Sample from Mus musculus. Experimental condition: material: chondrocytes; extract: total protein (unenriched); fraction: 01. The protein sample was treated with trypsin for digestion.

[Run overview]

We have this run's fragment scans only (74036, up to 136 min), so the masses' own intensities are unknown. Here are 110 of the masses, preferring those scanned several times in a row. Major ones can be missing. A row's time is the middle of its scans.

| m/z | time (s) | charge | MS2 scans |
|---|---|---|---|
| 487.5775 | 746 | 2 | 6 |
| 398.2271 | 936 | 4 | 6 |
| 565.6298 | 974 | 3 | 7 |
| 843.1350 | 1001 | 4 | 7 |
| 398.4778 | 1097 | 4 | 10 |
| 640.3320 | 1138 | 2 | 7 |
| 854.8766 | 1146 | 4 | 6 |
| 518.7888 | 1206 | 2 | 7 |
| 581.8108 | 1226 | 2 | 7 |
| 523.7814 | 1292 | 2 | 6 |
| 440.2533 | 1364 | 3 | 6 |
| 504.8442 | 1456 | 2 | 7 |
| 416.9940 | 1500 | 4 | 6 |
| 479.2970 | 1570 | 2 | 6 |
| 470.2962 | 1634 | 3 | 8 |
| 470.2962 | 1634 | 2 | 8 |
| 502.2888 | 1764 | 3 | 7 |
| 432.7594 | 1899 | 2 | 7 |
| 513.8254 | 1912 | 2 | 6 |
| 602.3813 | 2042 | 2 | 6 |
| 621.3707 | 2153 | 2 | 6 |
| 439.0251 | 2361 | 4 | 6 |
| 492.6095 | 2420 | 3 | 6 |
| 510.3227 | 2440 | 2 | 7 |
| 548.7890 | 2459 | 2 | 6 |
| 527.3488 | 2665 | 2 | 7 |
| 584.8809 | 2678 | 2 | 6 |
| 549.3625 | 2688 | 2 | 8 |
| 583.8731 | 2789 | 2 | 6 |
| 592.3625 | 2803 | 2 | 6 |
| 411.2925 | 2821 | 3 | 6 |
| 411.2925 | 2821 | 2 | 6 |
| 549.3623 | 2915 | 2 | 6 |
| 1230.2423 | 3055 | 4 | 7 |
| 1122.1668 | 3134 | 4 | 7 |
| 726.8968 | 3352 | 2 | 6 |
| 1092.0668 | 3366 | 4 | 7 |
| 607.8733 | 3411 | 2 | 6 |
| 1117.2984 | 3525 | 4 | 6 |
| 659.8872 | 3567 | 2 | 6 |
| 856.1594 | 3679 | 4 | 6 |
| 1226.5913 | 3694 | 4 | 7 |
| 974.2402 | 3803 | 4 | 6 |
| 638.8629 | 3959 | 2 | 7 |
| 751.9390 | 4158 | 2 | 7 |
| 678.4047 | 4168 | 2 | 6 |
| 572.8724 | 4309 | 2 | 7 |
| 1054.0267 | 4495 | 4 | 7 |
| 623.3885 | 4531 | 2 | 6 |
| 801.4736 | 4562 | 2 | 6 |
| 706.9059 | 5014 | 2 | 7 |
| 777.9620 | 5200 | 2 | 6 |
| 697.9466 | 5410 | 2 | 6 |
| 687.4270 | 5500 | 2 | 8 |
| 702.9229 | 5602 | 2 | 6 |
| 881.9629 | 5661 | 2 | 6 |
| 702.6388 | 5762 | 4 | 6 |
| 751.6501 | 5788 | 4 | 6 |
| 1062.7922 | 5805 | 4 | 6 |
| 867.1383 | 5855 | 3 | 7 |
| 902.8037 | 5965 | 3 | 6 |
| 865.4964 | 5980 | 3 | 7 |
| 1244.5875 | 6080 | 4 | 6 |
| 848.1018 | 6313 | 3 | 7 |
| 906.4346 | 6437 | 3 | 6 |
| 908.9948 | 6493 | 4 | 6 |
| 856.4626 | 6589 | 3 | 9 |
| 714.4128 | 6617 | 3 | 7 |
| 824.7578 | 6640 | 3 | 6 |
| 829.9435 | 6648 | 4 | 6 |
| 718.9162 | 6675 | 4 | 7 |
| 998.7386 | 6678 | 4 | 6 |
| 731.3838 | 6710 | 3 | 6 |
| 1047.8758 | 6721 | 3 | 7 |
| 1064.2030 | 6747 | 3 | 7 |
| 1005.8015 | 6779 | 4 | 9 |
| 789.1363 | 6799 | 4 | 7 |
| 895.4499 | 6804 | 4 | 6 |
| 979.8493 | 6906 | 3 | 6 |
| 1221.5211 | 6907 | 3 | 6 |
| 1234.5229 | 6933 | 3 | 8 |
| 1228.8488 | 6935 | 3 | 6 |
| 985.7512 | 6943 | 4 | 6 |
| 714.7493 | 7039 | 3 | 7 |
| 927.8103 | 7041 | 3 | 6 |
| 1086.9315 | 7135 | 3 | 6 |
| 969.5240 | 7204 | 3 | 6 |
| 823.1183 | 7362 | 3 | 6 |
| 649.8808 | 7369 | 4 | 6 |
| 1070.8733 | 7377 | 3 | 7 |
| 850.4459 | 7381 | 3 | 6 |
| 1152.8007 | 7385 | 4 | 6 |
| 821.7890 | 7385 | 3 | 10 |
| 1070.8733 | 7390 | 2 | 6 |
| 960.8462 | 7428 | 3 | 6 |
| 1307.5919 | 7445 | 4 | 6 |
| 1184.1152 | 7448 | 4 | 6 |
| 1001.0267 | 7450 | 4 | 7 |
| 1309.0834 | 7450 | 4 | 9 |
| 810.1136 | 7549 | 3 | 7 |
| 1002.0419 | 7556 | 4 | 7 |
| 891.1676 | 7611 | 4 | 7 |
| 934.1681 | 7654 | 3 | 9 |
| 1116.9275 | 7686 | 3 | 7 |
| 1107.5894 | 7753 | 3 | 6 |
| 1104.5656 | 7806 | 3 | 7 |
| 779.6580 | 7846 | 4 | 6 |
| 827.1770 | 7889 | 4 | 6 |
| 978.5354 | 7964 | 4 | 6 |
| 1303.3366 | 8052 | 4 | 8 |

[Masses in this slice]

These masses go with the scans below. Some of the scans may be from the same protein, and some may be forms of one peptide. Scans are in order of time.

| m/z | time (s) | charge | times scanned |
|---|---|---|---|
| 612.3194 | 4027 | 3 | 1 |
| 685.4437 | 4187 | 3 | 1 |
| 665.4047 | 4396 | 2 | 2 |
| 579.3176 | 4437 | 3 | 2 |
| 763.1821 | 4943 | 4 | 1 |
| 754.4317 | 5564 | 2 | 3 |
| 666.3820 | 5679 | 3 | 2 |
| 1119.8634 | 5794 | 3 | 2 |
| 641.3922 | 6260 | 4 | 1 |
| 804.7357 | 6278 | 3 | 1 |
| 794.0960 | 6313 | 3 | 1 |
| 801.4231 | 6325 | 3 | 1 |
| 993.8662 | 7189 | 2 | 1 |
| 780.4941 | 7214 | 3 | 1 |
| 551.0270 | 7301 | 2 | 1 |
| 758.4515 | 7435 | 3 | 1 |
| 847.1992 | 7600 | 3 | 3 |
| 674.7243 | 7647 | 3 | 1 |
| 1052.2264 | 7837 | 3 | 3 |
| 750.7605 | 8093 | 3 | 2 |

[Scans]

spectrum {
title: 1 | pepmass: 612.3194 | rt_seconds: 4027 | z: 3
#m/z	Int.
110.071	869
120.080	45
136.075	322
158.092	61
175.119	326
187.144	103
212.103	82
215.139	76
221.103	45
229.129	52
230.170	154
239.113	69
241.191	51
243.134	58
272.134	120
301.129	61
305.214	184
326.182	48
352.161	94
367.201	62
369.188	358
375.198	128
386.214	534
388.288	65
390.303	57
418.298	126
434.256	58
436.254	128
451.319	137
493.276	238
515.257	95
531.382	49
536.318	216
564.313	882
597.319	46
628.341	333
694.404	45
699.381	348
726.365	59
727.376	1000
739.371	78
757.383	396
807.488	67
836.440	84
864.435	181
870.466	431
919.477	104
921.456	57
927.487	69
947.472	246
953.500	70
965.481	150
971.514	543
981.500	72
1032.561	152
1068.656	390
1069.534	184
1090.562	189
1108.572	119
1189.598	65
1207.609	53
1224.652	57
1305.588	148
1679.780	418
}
Peak identities:
175.119: y1 +R
386.214: y3 +PN
515.257: y4 +E
628.341: y5 +L
757.383: y6 +E
870.466: y7 +I
971.514: y8 +T
1108.572: y9 +H
436.254: b1 +(+304.21)-M
493.276: b2 +G
564.313: b3 +A
727.376: b4 +Y
864.435: b5 +H
965.481: b6 +T
1207.609: b8 +IE
158.092: y1-NH3
272.134: y2-NH3
369.188: y3-NH3
739.371: y6-H2O
953.500: y8-H2O
1090.562: y9-H2O
947.472: b6-H2O
1189.598: b8-H2O
536.318: a3
699.381: a4
836.440: a5
187.144: int. TI-CO
212.103: int. PN
215.139: int. TI
221.103: int. HT-H2O
239.113: int. HT
243.134: int. IE
301.129: int. YH
110.071: immonium H
136.075: immonium Y
305.214: whole tag
Suggested sequence: (+304.21)-MGAYHTIELEPNR
Match confidence: secure
Source protein: Protein pelota homolog (Pelo, Q80X73)

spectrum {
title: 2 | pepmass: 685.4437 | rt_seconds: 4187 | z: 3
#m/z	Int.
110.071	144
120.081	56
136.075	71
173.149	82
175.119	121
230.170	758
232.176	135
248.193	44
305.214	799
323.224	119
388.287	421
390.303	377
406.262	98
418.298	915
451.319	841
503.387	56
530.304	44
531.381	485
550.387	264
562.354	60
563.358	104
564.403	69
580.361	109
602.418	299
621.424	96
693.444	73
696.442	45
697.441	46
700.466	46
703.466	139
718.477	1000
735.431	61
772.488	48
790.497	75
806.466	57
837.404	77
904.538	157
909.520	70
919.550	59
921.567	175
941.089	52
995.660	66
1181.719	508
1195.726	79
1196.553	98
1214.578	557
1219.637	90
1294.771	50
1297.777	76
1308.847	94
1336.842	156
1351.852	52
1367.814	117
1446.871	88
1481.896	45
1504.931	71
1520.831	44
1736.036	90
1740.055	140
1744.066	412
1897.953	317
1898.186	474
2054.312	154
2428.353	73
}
Peak identities:
451.319: y1 +K(+304.21)
550.387: y2 +V
621.424: y3 +A
718.477: y4 +P
1351.852: y7 +SNK(+304.21)
418.298: b1 +(+304.21)-L
531.381: b2 +I
602.418: b3 +A
703.466: b4 +T
790.497: b5 +S
904.538: b6 +N
1336.842: b7 +K(+304.21)
1504.931: b9 +PA
700.466: y4-H2O
772.488: b5-H2O
390.303: a1
503.387: a2
1308.847: a7
2054.312: precursor
735.431: int. TSNK(+304.21)
305.214: whole tag
Suggested sequence: (+304.21)-LIATSNK(+304.21)PAVK(+304.21)
Match confidence: secure
Source protein: BTB/POZ domain-containing adapter for CUL3-mediated RhoA degradation protein 3 (Kctd10, Q922M3)

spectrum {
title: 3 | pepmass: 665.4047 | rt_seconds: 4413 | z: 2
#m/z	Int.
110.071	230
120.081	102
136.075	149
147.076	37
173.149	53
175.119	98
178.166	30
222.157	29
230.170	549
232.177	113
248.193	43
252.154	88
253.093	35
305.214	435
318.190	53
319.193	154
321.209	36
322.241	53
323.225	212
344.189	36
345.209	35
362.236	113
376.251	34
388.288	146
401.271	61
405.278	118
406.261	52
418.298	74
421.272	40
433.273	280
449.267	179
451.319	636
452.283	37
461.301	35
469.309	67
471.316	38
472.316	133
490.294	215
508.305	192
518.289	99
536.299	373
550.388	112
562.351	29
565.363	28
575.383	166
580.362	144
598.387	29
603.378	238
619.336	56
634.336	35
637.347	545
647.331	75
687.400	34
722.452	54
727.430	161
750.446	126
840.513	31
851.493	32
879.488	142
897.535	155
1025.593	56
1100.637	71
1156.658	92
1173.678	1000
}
Peak identities:
451.319: y1 +K(+304.21)
840.513: y4 +EFI
897.535: y5 +G
449.267: y5^2
362.236: b1 +(+304.21)-G
433.273: b2 +A
490.294: b3 +G
619.336: b4 +E
879.488: b6 +FI
405.278: a2
851.493: a6
120.081: immonium F
305.214: whole tag
Suggested sequence: (+304.21)-GAGEFIK(+304.21)
Match confidence: probable
Source protein: Chloride channel CLIC-like protein 1 (Clcc1, Q99LI2)

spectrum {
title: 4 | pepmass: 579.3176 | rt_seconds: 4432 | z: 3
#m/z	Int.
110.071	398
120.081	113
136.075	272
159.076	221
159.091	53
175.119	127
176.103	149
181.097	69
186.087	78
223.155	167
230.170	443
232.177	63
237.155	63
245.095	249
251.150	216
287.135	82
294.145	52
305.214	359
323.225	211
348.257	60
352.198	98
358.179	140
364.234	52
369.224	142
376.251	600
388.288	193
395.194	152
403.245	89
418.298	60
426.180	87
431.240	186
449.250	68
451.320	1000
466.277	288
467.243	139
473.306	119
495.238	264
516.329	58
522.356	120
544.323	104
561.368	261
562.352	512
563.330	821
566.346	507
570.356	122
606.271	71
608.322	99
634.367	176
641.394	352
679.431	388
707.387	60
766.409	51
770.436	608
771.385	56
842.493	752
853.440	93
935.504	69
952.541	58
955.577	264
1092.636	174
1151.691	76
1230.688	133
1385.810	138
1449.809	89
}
Peak identities:
451.320: y1 +K(+304.21)
566.346: y2 +D
679.431: y3 +L
842.493: y4 +Y
955.577: y5 +I
1092.636: y6 +H
1449.809: y9 +PM(+15.99)I
159.076: b2 +TG
287.135: b3 +Q
1385.810: y9-CH4SO
358.179: int. PM(+15.99)I
364.234: int. IHI
495.238: int. PM(+15.99)IH
608.322: int. PM(+15.99)IHI
771.385: int. PM(+15.99)IHIY
110.071: immonium H
136.075: immonium Y
305.214: whole tag
Suggested sequence: TGQPM(+15.99)IHIYLDK(+304.21)
Match confidence: favoured
Other possibilities: TGQP(+15.99)MIHIYLDK(+304.21) - outside chance
Localization is not certain.
Source protein: RNA-binding protein EWS (Ewsr1, Q61545)

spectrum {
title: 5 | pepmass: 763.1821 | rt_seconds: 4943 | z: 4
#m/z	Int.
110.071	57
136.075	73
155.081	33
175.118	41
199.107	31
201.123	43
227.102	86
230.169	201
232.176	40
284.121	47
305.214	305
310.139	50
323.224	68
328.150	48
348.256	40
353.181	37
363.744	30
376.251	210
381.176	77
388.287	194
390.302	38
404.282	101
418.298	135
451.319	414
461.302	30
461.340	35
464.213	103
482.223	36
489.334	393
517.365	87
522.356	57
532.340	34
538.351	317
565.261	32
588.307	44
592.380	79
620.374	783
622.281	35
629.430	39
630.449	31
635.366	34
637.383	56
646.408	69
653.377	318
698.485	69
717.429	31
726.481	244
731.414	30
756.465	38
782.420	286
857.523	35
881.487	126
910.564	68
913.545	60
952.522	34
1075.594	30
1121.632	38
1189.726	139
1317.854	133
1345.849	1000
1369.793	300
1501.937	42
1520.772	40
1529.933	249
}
Peak identities:
451.319: y1 +K(+304.21)
538.351: y2 +S
653.377: y3 +D
782.420: y4 +E
881.487: y5 +V
952.522: y6 +A
1520.772: y12
376.251: b1 +(+304.21)-A
489.334: b2 +L
620.374: b3 +M
717.429: b4 +P
913.545: b6 +PV
1345.849: b7 +K(+304.21)
1529.933: b9 +PS
635.366: y3-H2O
756.465: b9-H2O^2
348.256: a1
461.340: a2
592.380: a3
1317.854: a7
1501.937: a9
155.081: int. PG
199.107: int. PE-CO
227.102: int. PE
310.139: int. PET-H2O
328.150: int. PET
381.176: int. PGPE
482.223: int. PGPET
565.261: int. PSPGPE
629.430: int. PVK(+304.21)
726.481: int. PPVK(+304.21)
910.564: int. PPVK(+304.21)PS
305.214: whole tag
Suggested sequence: (+304.21)-ALMPPVK(+304.21)PSPGPETSAVEDSK(+304.21)
Match confidence: secure
Source protein: Pleckstrin homology domain-containing family O member 2 (Plekho2, Q8K124)

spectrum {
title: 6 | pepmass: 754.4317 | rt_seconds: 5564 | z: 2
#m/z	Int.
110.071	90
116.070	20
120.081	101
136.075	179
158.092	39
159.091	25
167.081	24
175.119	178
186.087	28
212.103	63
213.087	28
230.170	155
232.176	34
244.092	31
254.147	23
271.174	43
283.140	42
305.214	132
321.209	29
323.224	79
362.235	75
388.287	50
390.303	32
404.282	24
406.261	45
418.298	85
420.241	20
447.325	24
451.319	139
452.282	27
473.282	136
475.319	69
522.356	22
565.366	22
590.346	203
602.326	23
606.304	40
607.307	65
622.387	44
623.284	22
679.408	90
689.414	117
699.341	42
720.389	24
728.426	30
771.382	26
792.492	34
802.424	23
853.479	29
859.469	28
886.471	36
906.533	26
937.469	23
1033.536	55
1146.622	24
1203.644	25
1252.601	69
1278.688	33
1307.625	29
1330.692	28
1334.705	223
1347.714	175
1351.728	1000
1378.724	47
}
Peak identities:
175.119: y1 +R
473.282: y4 +GQL
602.326: y5 +E
886.471: y8 +GLN
1033.536: y9 +F
1146.622: y10 +L
362.235: b1 +(+304.21)-G
475.319: b2 +L
622.387: b3 +F
679.408: b4 +G
792.492: b5 +L
906.533: b6 +N
158.092: y1-NH3
271.174: y2-NH3
699.341: y6-NH3
447.325: a2
120.081: immonium F
305.214: whole tag
Suggested sequence: (+304.21)-GLFGLNEGQLR
Match confidence: secure
Source protein: Zinc finger CCCH-type antiviral protein 1-like (Zc3hav1l, Q8BFR1)

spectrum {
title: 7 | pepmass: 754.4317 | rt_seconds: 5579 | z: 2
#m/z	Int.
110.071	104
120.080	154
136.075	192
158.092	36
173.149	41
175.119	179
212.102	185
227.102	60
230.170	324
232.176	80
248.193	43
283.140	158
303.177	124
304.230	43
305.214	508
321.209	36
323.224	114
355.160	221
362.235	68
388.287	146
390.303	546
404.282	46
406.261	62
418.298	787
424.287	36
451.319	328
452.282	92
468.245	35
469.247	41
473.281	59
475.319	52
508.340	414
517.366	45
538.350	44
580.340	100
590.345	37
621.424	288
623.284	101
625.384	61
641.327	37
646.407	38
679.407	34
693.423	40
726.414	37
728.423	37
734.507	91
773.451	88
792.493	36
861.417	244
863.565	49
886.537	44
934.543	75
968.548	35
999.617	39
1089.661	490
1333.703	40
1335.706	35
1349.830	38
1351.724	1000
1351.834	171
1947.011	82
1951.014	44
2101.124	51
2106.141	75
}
Same precursor as scan 6 and at about the same time. Recurring here: that scan's b1, b2, b4, b5, y1 and y4.
Peak identities:
175.119: y1 +R
473.281: y4 +GQL
362.235: b1 +(+304.21)-G
475.319: b2 +L
679.407: b4 +FG
792.493: b5 +L
158.092: y1-NH3
120.080: immonium F
305.214: whole tag
Suggested sequence: (+304.21)-GLFGLNEGQLR
Match confidence: probable
Source protein: Zinc finger CCCH-type antiviral protein 1-like (Zc3hav1l, Q8BFR1)

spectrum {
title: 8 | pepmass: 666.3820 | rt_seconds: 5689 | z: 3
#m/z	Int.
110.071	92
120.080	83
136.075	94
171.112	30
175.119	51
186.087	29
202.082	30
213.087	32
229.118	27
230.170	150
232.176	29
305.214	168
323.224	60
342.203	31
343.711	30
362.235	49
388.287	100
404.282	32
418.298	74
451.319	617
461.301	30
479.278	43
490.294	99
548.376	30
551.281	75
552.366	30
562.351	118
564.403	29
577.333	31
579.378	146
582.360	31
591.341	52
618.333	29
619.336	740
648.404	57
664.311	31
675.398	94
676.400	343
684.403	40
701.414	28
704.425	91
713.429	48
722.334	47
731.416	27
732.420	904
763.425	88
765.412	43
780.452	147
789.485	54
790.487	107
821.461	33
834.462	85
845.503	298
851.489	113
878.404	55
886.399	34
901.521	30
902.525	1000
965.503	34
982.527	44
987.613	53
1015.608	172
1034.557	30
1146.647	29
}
Peak identities:
451.319: y1 +K(+304.21)
579.378: y2 +Q
780.452: y4 +NS
851.489: y5 +A
982.527: y6 +M
362.235: b1 +(+304.21)-G
490.294: b2 +Q
619.336: b3 +E
732.420: b4 +L
845.503: b5 +I
902.525: b6 +G
1015.608: b7 +L
1146.647: b8 +M
562.351: y2-NH3
648.404: y3-H2O
763.425: y4-NH3
834.462: y5-NH3
965.503: y6-NH3
591.341: a3
704.425: a4
987.613: a7
171.112: int. IG
186.087: int. AN
202.082: int. NS
305.214: whole tag
Suggested sequence: (+304.21)-GQELIGLMANSQK(+304.21)
Match confidence: secure
Source protein: Synaptosomal-associated protein 47 (Snap47, Q8R570)

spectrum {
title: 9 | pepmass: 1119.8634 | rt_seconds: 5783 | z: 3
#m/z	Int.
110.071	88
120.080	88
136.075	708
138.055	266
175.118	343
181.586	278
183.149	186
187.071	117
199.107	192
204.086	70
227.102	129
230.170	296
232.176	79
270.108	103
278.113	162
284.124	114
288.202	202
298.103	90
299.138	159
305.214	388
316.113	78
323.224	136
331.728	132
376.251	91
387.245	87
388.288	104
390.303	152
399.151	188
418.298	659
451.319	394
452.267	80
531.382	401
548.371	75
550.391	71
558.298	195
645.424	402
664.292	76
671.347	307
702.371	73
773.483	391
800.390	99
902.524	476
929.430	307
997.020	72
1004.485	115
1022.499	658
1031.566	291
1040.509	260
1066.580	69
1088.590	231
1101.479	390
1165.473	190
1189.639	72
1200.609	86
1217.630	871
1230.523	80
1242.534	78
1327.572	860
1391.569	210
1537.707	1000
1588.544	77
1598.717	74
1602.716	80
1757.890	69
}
Peak identities:
175.118: y1 +R
288.202: y2 +L
1165.473: y10
1391.569: y12 +PE
418.298: b1 +(+304.21)-L
531.382: b2 +L
645.424: b3 +N
773.483: b4 +Q
902.524: b5 +E
1031.566: b6 +E
1088.590: b7 +G
1217.630: b8 +E
671.347: y6-CH4SO
800.390: y7-CH4SO
929.430: y8-CH4SO
1101.479: y10-CH4SO
1230.523: y11-CH4SO
1327.572: y12-CH4SO
1537.707: y14-CH4SO
1200.609: b8-NH3
390.303: a1
1189.639: a8
284.124: int. PEG
298.103: int. EEG-H2O
316.113: int. EEG
399.151: int. PEGD
136.075: immonium Y
305.214: whole tag
Suggested sequence: (+304.21)-LLNQEEGEYYNVPIPEGDEEGNM(+15.99)ELR
Match confidence: probable
Source protein: Protein kinase C (Prkca, Q4VA93)

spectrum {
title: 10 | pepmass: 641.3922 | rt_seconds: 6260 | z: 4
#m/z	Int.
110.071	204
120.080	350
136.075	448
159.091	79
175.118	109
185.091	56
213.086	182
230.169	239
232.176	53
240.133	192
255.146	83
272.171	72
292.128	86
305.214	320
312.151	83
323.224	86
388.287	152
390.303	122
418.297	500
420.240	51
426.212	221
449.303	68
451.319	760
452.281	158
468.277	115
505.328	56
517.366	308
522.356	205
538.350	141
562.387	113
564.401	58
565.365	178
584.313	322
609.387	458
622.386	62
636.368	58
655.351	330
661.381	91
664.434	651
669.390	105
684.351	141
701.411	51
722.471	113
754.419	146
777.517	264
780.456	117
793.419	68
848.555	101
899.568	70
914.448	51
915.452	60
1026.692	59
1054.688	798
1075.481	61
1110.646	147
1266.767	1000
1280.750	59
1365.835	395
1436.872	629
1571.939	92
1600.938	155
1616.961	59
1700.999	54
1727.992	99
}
Peak identities:
451.319: y1 +K(+304.21)
522.356: y2 +A
609.387: y3 +S
722.471: y4 +I
452.281: b1 +(+304.21)-F
565.365: b2 +I
622.386: b3 +G
1054.688: b4 +K(+304.21)
1266.767: b6 +PD
1365.835: b7 +V
1436.872: b8 +A
1727.992: b10 +YQ
505.328: y2-NH3
1026.692: a4
185.091: int. PD-CO
213.086: int. PD
292.128: int. YQ
120.080: immonium F
136.075: immonium Y
305.214: whole tag
Suggested sequence: (+304.21)-FIGK(+304.21)PDVAYQLISAK(+304.21)
Match confidence: secure
Source protein: Synaptosomal-associated protein 47 (Snap47, Q8R570)

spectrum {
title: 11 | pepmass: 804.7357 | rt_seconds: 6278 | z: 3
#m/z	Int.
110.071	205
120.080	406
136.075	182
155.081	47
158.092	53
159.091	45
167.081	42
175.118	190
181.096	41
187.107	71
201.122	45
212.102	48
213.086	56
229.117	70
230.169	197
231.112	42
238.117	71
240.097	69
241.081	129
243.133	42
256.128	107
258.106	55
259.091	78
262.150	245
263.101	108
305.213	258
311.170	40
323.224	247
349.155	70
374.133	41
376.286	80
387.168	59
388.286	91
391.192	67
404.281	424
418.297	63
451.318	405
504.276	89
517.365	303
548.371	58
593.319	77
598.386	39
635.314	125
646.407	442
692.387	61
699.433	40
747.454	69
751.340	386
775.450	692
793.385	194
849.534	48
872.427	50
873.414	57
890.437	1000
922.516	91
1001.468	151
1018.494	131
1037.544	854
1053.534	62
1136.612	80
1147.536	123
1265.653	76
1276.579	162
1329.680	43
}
Peak identities:
175.118: y1 +R
262.150: y2 +S
391.192: y3 +E
504.276: y4 +L
635.314: y5 +M
793.385: y7 +GT
890.437: y8 +P
1018.494: y9 +Q
1147.536: y10 +E
1276.579: y11 +E
404.281: b1 +(+304.21)-V
517.365: b2 +L
646.407: b3 +E
775.450: b4 +E
922.516: b5 +F
1037.544: b6 +D
1136.612: b7 +V
1265.653: b8 +E
158.092: y1-NH3
872.427: y8-H2O
873.414: y8-NH3
1001.468: y9-NH3
376.286: a1
747.454: a4
155.081: int. PG
201.122: int. VE-CO
229.117: int. VE
238.117: int. PGT-H2O
240.097: int. EQ-H2O
241.081: int. EE-H2O
243.133: int. LE
256.128: int. PGT
258.106: int. EQ
259.091: int. EE
263.101: int. FD
387.168: int. PGTM
120.080: immonium F
305.213: whole tag
Suggested sequence: (+304.21)-VLEEFDVEEQPGTMLESR
Match confidence: secure
Source protein: Pyridine nucleotide-disulfide oxidoreductase domain-containing protein 1 (Pyroxd1, Q3TMV7)

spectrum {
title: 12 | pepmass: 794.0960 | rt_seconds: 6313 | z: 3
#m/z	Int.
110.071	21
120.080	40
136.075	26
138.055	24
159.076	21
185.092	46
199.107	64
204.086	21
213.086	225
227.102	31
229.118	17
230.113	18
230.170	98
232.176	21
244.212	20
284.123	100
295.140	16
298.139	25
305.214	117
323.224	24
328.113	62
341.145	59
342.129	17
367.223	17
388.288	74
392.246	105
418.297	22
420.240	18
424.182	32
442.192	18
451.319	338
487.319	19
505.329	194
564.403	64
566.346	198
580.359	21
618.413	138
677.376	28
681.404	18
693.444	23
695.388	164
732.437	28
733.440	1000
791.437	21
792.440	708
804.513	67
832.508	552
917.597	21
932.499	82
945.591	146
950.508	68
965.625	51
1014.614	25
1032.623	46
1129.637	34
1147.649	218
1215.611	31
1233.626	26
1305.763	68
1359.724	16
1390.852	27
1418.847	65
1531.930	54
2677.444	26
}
Peak identities:
451.319: y1 +K(+304.21)
566.346: y2 +D
695.388: y3 +E
792.440: y4 +P
950.508: y6 +GT
1233.626: y9 +PDA
392.246: b1 +(+304.21)-S
505.329: b2 +L
618.413: b3 +L
733.440: b4 +D
832.508: b5 +V
945.591: b6 +I
1032.623: b7 +S
1147.649: b8 +D
1359.724: b10 +PD
677.376: y3-H2O
932.499: y6-H2O
1215.611: y9-H2O
487.319: b2-H2O
1014.614: b7-H2O
1129.637: b8-H2O
804.513: a5
917.597: a6
159.076: int. GT
185.092: int. DP-CO
199.107: int. TP
213.086: int. DP
227.102: int. PE
229.118: int. LD
230.113: int. AGT
284.123: int. PDA
328.113: int. DPD
341.145: int. PDAG
342.129: int. PED
442.192: int. PDAGT
305.214: whole tag
Suggested sequence: (+304.21)-SLLDVISDPDAGTPEDK(+304.21)
Match confidence: secure
Source protein: Sec1 family domain-containing protein 1 (Scfd1, Q8BRF7)

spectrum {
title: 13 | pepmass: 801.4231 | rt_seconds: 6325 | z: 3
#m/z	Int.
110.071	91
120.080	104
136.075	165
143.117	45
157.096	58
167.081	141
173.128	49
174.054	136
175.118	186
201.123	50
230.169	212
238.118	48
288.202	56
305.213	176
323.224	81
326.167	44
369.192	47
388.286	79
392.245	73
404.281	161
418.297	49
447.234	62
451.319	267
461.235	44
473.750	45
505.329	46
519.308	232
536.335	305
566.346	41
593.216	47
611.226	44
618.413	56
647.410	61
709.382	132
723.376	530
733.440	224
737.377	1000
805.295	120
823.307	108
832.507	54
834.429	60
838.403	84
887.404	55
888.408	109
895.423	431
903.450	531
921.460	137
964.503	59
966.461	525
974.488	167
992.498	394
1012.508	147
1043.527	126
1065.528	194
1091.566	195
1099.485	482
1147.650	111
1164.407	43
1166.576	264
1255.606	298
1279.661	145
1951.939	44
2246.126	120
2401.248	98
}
Peak identities:
451.319: y1 +K(+304.21)
566.346: y2 +D
1043.527: y7
1255.606: y9 +PD
392.245: b1 +(+304.21)-S
505.329: b2 +L
618.413: b3 +L
733.440: b4 +D
832.507: b5 +V
1147.650: b8 +ISD
1951.939: b16
305.213: whole tag
Suggested sequence: (+304.21)-SLLDVISDPDAGTPEDK(+304.21) plus a sodium ion in place of a proton (+21.982 Da), site not determined
Match confidence: uncertain
Source protein: Sec1 family domain-containing protein 1 (Scfd1, Q8BRF7), if the peptide is right

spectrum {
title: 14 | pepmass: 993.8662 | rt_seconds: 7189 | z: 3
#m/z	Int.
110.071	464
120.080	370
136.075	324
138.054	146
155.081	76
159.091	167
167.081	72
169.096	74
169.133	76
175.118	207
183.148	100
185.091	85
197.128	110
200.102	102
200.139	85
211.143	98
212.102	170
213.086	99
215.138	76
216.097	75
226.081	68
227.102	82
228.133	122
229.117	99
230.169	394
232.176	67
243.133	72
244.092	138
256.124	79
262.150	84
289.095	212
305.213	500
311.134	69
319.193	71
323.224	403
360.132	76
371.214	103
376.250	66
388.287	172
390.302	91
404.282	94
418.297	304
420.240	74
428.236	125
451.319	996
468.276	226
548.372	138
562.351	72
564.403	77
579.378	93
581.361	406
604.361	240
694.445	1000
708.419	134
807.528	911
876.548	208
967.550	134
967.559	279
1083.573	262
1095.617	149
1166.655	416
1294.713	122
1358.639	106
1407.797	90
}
Peak identities:
451.319: y1 +K(+304.21)
579.378: y2 +Q
708.419: y3 +E
1358.639: y8
468.276: b1 +(+304.21)-Y
581.361: b2 +L
694.445: b3 +L
807.528: b4 +L
967.559: b5 +C(+57.02)
1095.617: b6 +Q
1166.655: b7 +A
1294.713: b8 +Q
1407.797: b9 +L
562.351: y2-NH3
200.102: int. QA
216.097: int. EN-CO
226.081: int. EN-H2O
244.092: int. EN
289.095: int. C(+57.02)Q
360.132: int. C(+57.02)QA
136.075: immonium Y
305.213: whole tag
Suggested sequence: (+304.21)-YLLLC(+57.02)QAQLLVYENEDEQK(+304.21) picked at isotope +2
Match confidence: secure
Source protein: Pleckstrin homology domain-containing family O member 2 (Plekho2, Q8K124)

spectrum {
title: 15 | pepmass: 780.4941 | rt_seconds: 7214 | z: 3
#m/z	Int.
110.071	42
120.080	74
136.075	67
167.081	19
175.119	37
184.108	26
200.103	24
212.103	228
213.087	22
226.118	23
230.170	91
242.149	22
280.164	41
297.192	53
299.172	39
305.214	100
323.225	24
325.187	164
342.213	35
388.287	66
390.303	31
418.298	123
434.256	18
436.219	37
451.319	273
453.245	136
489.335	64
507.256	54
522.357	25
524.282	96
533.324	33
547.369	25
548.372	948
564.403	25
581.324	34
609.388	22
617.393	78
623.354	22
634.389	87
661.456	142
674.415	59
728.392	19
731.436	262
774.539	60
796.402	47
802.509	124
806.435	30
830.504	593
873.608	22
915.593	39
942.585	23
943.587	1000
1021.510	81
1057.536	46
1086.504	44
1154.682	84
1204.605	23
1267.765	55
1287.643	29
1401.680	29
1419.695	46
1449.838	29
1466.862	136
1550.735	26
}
Peak identities:
451.319: y1 +K(+304.21)
548.372: y2 +P
661.456: y3 +L
774.539: y4 +L
873.608: y5 +V
418.298: b1 +(+304.21)-I
489.335: b2 +A
617.393: b3 +Q
674.415: b4 +G
731.436: b5 +G
830.504: b6 +V
943.587: b7 +L
1154.682: b9 +PN
1267.765: b10 +I
1466.862: b12 +QA
1449.838: b12-NH3
390.303: a1
802.509: a6
915.593: a7
184.108: int. PN-CO
200.103: int. AQ
212.103: int. PN
242.149: int. IQ
299.172: int. QAV
325.187: int. LPN
453.245: int. PNIQ
524.282: int. PNIQA
623.354: int. PNIQAV
305.214: whole tag
Suggested sequence: (+304.21)-IAQGGVLPNIQAVLLPK(+304.21)
Match confidence: secure
Source protein: Histone H2A type 1-B (H2ac4, C0HKE1) (or a close relative)

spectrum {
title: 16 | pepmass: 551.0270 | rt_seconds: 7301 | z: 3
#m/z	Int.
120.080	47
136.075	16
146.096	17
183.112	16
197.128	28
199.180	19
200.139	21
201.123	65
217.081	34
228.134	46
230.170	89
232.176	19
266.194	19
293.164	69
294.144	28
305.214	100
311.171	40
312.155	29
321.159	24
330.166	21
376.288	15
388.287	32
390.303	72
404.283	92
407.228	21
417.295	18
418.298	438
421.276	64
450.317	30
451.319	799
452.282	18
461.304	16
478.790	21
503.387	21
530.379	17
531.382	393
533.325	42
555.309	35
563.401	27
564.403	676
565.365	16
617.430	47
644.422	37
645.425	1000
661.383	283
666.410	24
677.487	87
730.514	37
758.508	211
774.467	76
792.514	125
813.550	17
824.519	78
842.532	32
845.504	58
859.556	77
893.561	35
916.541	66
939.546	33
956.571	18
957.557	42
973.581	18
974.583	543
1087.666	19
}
Peak identities:
451.319: y1 +K(+304.21)
564.403: y2 +L
677.487: y3 +I
792.514: y4 +D
893.561: y5 +T
418.298: b1 +(+304.21)-L
531.382: b2 +I
645.425: b3 +N
758.508: b4 +L
859.556: b5 +T
974.583: b6 +D
1087.666: b7 +I
842.532: b5-NH3
956.571: b6-H2O
957.557: b6-NH3
390.303: a1
503.387: a2
617.430: a3
730.514: a4
200.139: int. IN-CO
217.081: int. TD
228.134: int. IN
312.155: int. LTD-H2O
330.166: int. LTD
305.214: whole tag
Suggested sequence: (+304.21)-LINLTDILK(+304.21)
Match confidence: secure
Source protein: Phosphatidylinositol 4,5-bisphosphate 3-kinase catalytic subunit alpha isoform (Pik3ca, P42337)

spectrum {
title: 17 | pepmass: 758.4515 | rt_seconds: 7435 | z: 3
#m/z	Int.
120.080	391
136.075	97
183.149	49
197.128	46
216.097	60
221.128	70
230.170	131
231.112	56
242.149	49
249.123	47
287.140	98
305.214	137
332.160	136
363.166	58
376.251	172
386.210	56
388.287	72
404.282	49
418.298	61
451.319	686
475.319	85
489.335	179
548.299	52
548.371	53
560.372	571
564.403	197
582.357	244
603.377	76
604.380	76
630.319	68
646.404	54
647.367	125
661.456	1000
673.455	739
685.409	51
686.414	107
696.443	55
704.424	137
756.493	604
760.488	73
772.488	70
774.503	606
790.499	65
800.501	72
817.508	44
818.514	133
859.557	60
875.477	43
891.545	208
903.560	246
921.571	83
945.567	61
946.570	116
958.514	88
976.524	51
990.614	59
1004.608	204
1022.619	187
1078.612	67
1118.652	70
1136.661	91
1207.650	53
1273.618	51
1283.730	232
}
Peak identities:
451.319: y1 +K(+304.21)
564.403: y2 +L
661.456: y3 +P
790.499: y4 +E
891.545: y5 +T
990.614: y6 +V
376.251: b1 +(+304.21)-A
489.335: b2 +L
560.372: b3 +A
673.455: b4 +I
774.503: b5 +T
921.571: b6 +F
1022.619: b7 +T
1136.661: b8 +N
1283.730: b9 +F
772.488: y4-H2O
756.493: b5-H2O
903.560: b6-H2O
1004.608: b7-H2O
1118.652: b8-H2O
216.097: int. TN
221.128: int. TF-CO
231.112: int. TF-H2O
249.123: int. TF
363.166: int. FTN
120.080: immonium F
305.214: whole tag
Suggested sequence: (+304.21)-ALAITFTNFVTEPLK(+304.21)
Match confidence: secure
Source protein: Chloride channel CLIC-like protein 1 (Clcc1, Q99LI2)
Probably co-isolated: (+304.21)-AVQTLQMELQQIMK(+304.21) (3+, m/z 757.10): b2 475.319, y2 582.357, b3 603.377, b4 704.424, b5 817.508, b6 945.567

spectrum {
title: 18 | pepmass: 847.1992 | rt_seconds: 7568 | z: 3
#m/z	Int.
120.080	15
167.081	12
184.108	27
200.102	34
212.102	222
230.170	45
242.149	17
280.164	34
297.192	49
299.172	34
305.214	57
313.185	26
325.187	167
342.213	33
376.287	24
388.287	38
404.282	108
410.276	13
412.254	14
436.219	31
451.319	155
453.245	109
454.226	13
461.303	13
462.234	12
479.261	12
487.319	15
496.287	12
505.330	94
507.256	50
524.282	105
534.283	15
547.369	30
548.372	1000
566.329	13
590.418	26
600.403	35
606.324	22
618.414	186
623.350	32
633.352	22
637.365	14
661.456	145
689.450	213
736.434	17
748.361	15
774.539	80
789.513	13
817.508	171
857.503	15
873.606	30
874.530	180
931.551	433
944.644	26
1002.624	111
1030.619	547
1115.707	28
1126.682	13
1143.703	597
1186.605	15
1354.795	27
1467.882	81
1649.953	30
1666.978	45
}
Compared with scan 15, the neutral mass is about 200.12 Da heavier. Shared peaks include scan 15's y1, y2, y3, y4 and y5. Shifted by that mass: that scan's b1 to 618.414 (b3 here), b2 to 689.450 (b4 here), b3 to 817.508 (b5 here), b4 to 874.530 (b6 here), b5 to 931.551 (b7 here).
Peak identities:
451.319: y1 +K(+304.21)
548.372: y2 +P
661.456: y3 +L
774.539: y4 +L
873.606: y5 +V
944.644: y6 +A
404.282: b1 +(+304.21)-V
505.330: b2 +T
618.414: b3 +I
689.450: b4 +A
817.508: b5 +Q
874.530: b6 +G
931.551: b7 +G
1030.619: b8 +V
1143.703: b9 +L
1354.795: b11 +PN
1467.882: b12 +I
1666.978: b14 +QA
487.319: b2-H2O
600.403: b3-H2O
857.503: b6-NH3
1126.682: b9-NH3
1649.953: b14-NH3
376.287: a1
590.418: a3
789.513: a5
1002.624: a8
1115.707: a9
184.108: int. PN-CO
200.102: int. AQ
212.102: int. PN
242.149: int. IQ
299.172: int. QAV
313.185: int. IAQ
325.187: int. LPN
412.254: int. IQAV
453.245: int. PNIQ
524.282: int. PNIQA
623.350: int. PNIQAV
305.214: whole tag
Suggested sequence: (+304.21)-VTIAQGGVLPNIQAVLLPK(+304.21)
Match confidence: secure
Source protein: Histone H2A type 1-B (H2ac4, C0HKE1) (or a close relative)

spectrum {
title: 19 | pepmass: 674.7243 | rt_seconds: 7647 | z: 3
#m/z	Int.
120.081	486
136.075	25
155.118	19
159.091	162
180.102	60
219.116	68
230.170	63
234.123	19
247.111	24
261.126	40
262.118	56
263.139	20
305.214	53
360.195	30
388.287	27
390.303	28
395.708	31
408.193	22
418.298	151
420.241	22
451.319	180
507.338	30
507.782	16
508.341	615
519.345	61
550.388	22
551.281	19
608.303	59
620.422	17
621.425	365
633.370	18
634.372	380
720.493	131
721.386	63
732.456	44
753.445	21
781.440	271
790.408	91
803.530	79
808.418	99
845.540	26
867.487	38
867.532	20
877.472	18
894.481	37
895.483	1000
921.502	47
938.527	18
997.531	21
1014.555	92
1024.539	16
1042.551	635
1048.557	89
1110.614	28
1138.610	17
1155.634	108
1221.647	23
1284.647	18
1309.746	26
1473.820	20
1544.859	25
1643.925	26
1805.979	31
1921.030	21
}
Peak identities:
451.319: y1 +K(+304.21)
508.341: y2 +G
621.425: y3 +L
720.493: y4 +V
867.532: y5 +M(+15.99)
418.298: b1 +(+304.21)-L
519.345: b2 +T
634.372: b3 +D
781.440: b4 +F
895.483: b5 +N
1042.551: b6 +F
1155.634: b7 +L
803.530: y5-CH4SO
877.472: b5-H2O
1024.539: b6-H2O
1138.610: b7-NH3
390.303: a1
753.445: a4
867.487: a5
1014.555: a6
219.116: int. M(+15.99)V-CO
234.123: int. FN-CO
247.111: int. M(+15.99)V
261.126: int. LM(+15.99)
262.118: int. FN
360.195: int. LM(+15.99)V
408.193: int. FLM(+15.99)
120.081: immonium F
305.214: whole tag
Suggested sequence: (+304.21)-LTDFNFLM(+15.99)VLGK(+304.21)
Match confidence: secure
Source protein: Protein kinase C (Prkca, Q4VA93) (or a close relative)

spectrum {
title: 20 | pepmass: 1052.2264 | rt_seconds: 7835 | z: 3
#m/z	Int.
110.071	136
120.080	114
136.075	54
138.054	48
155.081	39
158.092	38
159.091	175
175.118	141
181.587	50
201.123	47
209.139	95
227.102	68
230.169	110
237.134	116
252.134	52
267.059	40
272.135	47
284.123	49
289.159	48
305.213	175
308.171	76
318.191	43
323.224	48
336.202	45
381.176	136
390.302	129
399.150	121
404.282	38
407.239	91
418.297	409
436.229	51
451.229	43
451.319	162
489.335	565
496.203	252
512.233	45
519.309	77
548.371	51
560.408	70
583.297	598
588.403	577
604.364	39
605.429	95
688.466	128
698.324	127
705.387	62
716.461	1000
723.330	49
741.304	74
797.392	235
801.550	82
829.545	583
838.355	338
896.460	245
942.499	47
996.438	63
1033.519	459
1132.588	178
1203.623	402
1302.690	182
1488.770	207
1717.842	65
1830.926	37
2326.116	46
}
Peak identities:
175.118: y1 +R
289.159: y2 +N
436.229: y3 +F
583.297: y4 +F
698.324: y5 +D
797.392: y6 +V
896.460: y7 +V
1033.519: y8 +H
1132.588: y9 +V
1203.623: y10 +A
1302.690: y11 +V
1488.770: y12 +W
1717.842: y14 +ND
1830.926: y15 +L
2326.116: y20
418.297: b1 +(+304.21)-L
489.335: b2 +A
588.403: b3 +V
716.461: b4 +Q
829.545: b5 +L
158.092: y1-NH3
272.135: y2-NH3
390.302: a1
560.408: a3
688.466: a4
801.550: a5
155.081: int. PG
209.139: int. VH-CO
237.134: int. VH
252.134: int. PPG
284.123: int. PGE
308.171: int. AVH
336.202: int. VHV
381.176: int. PPGE
399.150: int. PGED
407.239: int. VAVH
451.229: int. HVVD
496.203: int. PPGED
512.233: int. PGEDL
110.071: immonium H
120.080: immonium F
159.091: immonium W
305.213: whole tag
Suggested sequence: (+304.21)-LAVQLPPGEDLNDWVAVHVVDFFNR
Match confidence: secure
Source protein: MOB kinase activator 3A (Mob3a, Q8BSU7)

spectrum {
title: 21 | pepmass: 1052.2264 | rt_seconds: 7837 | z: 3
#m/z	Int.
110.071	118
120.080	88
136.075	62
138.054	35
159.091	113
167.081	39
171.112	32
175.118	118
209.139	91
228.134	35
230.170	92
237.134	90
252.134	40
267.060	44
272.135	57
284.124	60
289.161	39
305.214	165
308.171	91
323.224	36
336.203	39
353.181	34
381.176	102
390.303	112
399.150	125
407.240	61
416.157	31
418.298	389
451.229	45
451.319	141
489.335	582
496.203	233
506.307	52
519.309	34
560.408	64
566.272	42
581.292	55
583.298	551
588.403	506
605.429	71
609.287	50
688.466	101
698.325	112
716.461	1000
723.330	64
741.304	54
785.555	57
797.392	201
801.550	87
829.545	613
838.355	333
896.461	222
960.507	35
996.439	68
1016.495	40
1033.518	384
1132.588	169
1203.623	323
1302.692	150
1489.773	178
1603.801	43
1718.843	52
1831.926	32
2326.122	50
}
The same precursor as scan 20 and at about the same time. Shared peaks include scan 20's y5, y6, y7, y8, y9, y10, y11 and y20.
Peak identities:
175.118: y1 +R
289.161: y2 +N
583.298: y4 +FF
698.325: y5 +D
797.392: y6 +V
896.461: y7 +V
1033.518: y8 +H
1132.588: y9 +V
1203.623: y10 +A
1302.692: y11 +V
1603.801: y13 +DW
2326.122: y20
418.298: b1 +(+304.21)-L
489.335: b2 +A
588.403: b3 +V
716.461: b4 +Q
829.545: b5 +L
272.135: y2-NH3
566.272: y4-NH3
1016.495: y8-NH3
390.303: a1
560.408: a3
688.466: a4
801.550: a5
171.112: int. AV
209.139: int. VH-CO
228.134: int. VQ
237.134: int. VH
252.134: int. PPG
284.124: int. PGE
308.171: int. AVH
336.203: int. VHV
381.176: int. PPGE
399.150: int. PGED
407.240: int. VAVH
416.157: int. NDW
451.229: int. HVVD
496.203: int. PPGED
609.287: int. PPGEDL
110.071: immonium H
120.080: immonium F
159.091: immonium W
305.214: whole tag
Suggested sequence: (+304.21)-LAVQLPPGEDLNDWVAVHVVDFFNR
Match confidence: secure
Source protein: MOB kinase activator 3A (Mob3a, Q8BSU7)

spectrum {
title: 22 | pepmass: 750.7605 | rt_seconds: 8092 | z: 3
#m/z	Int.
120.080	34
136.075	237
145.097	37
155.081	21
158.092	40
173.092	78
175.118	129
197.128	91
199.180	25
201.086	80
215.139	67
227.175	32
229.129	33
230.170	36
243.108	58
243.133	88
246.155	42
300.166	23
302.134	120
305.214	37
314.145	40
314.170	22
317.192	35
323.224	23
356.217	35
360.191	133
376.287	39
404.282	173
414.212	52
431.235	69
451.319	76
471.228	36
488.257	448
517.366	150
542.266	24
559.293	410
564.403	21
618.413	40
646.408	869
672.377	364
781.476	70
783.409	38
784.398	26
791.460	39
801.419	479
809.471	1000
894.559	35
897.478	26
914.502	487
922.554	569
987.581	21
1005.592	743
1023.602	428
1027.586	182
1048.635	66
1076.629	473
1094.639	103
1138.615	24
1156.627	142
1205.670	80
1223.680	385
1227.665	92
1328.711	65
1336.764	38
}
Peak identities:
175.118: y1 +R
246.155: y2 +A
317.192: y3 +A
431.235: y4 +N
488.257: y5 +G
559.293: y6 +A
672.377: y7 +L
801.419: y8 +E
914.502: y9 +L
1027.586: y10 +I
1156.627: y11 +E
1227.665: y12 +A
1328.711: y13 +T
404.282: b1 +(+304.21)-V
517.366: b2 +L
646.408: b3 +E
809.471: b4 +Y
922.554: b5 +L
1023.602: b6 +T
1094.639: b7 +A
1223.680: b8 +E
1336.764: b9 +I
158.092: y1-NH3
229.129: y2-NH3
300.166: y3-NH3
414.212: y4-NH3
471.228: y5-NH3
542.266: y6-NH3
783.409: y8-H2O
784.398: y8-NH3
897.478: y9-NH3
1138.615: y11-H2O
791.460: b4-H2O
1005.592: b6-H2O
1076.629: b7-H2O
1205.670: b8-H2O
376.287: a1
618.413: a3
781.476: a4
894.559: a5
145.097: int. TA-CO
155.081: int. TA-H2O
173.092: int. TA
197.128: int. LT-H2O
199.180: int. IL-CO
201.086: int. AE
215.139: int. LT
227.175: int. IL
243.108: int. AGN
243.133: int. LE
302.134: int. TAE
314.145: int. AGNA
314.170: int. AEI
356.217: int. EIL
136.075: immonium Y
305.214: whole tag
Suggested sequence: (+304.21)-VLEYLTAEILELAGNAAR
Match confidence: secure
Source protein: Histone H2A type 1-B (H2ac4, C0HKE1) (or a close relative)

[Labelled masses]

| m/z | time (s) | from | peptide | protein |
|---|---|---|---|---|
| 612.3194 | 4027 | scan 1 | (+304.21)-MGAYHTIELEPNR | Pelo |
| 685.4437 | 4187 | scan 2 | (+304.21)-LIATSNK(+304.21)PAVK(+304.21) | Kctd10 |
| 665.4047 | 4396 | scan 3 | (+304.21)-GAGEFIK(+304.21) | Clcc1 |
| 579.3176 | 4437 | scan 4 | TGQPM(+15.99)IHIYLDK(+304.21) (site uncertain) | Ewsr1 |
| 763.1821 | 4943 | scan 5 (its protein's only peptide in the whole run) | (+304.21)-ALMPPVK(+304.21)PSPGPETSAVEDSK(+304.21) | Plekho2 (rests on one peptide) |
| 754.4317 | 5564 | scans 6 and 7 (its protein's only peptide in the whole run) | (+304.21)-GLFGLNEGQLR | Zc3hav1l (rests on one peptide) |
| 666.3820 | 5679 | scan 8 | (+304.21)-GQELIGLMANSQK(+304.21) | Snap47 |
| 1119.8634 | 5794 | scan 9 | (+304.21)-LLNQEEGEYYNVPIPEGDEEGNM(+15.99)ELR | Prkca |
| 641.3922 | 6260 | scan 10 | (+304.21)-FIGK(+304.21)PDVAYQLISAK(+304.21) | Snap47 |
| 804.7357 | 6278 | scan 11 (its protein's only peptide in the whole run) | (+304.21)-VLEEFDVEEQPGTMLESR | Pyroxd1 (rests on one peptide) |
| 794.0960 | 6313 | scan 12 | (+304.21)-SLLDVISDPDAGTPEDK(+304.21) | Scfd1 |
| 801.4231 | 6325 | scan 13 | (+304.21)-SLLDVISDPDAGTPEDK(+304.21) + a sodium ion in place of a proton (+21.982 Da) (site open) (only a guess) | Scfd1, if the peptide is right |
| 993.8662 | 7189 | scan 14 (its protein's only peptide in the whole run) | (+304.21)-YLLLC(+57.02)QAQLLVYENEDEQK(+304.21) picked at isotope +2 | Plekho2 (rests on one peptide) |
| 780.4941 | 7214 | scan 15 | (+304.21)-IAQGGVLPNIQAVLLPK(+304.21) | H2ac4 (or a close relative) |
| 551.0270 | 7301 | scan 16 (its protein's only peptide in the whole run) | (+304.21)-LINLTDILK(+304.21) | Pik3ca (rests on one peptide) |
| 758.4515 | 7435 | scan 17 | (+304.21)-ALAITFTNFVTEPLK(+304.21) | Clcc1 |
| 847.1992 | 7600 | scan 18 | (+304.21)-VTIAQGGVLPNIQAVLLPK(+304.21) | H2ac4 (or a close relative) |
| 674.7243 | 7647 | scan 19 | (+304.21)-LTDFNFLM(+15.99)VLGK(+304.21) | Prkca (or a close relative) |
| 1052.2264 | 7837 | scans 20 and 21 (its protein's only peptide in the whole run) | (+304.21)-LAVQLPPGEDLNDWVAVHVVDFFNR | Mob3a (rests on one peptide) |
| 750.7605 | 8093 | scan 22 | (+304.21)-VLEYLTAEILELAGNAAR | H2ac4 (or a close relative) |

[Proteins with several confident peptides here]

- Scans 3 and 17: 2 peptides of Chloride channel CLIC-like protein 1 (Clcc1, Q99LI2). These scans cover residues 299-313 and 318-324 of its 539 residues.
- Scans 5 and 14: 2 peptides of Pleckstrin homology domain-containing family O member 2 (Plekho2, Q8K124). These scans cover residues 40-58 and 203-223 of its 495 residues.
- Scans 8 and 10: 2 peptides of Synaptosomal-associated protein 47 (Snap47, Q8R570). These scans cover residues 119-131 and 271-285 of its 413 residues.
- Scans 9 and 19: 2 peptides of Protein kinase C (Prkca, Q4VA93). These scans cover residues 277-302 and 336-347 of its 672 residues. 1 of the peptides could also come from a close relative.
- Scans 15, 18 and 22: 3 peptides of Histone H2A type 1-B (H2ac4, C0HKE1). These scans cover residues 55-72 and 101-119 of its 130 residues. Each could also come from a close relative.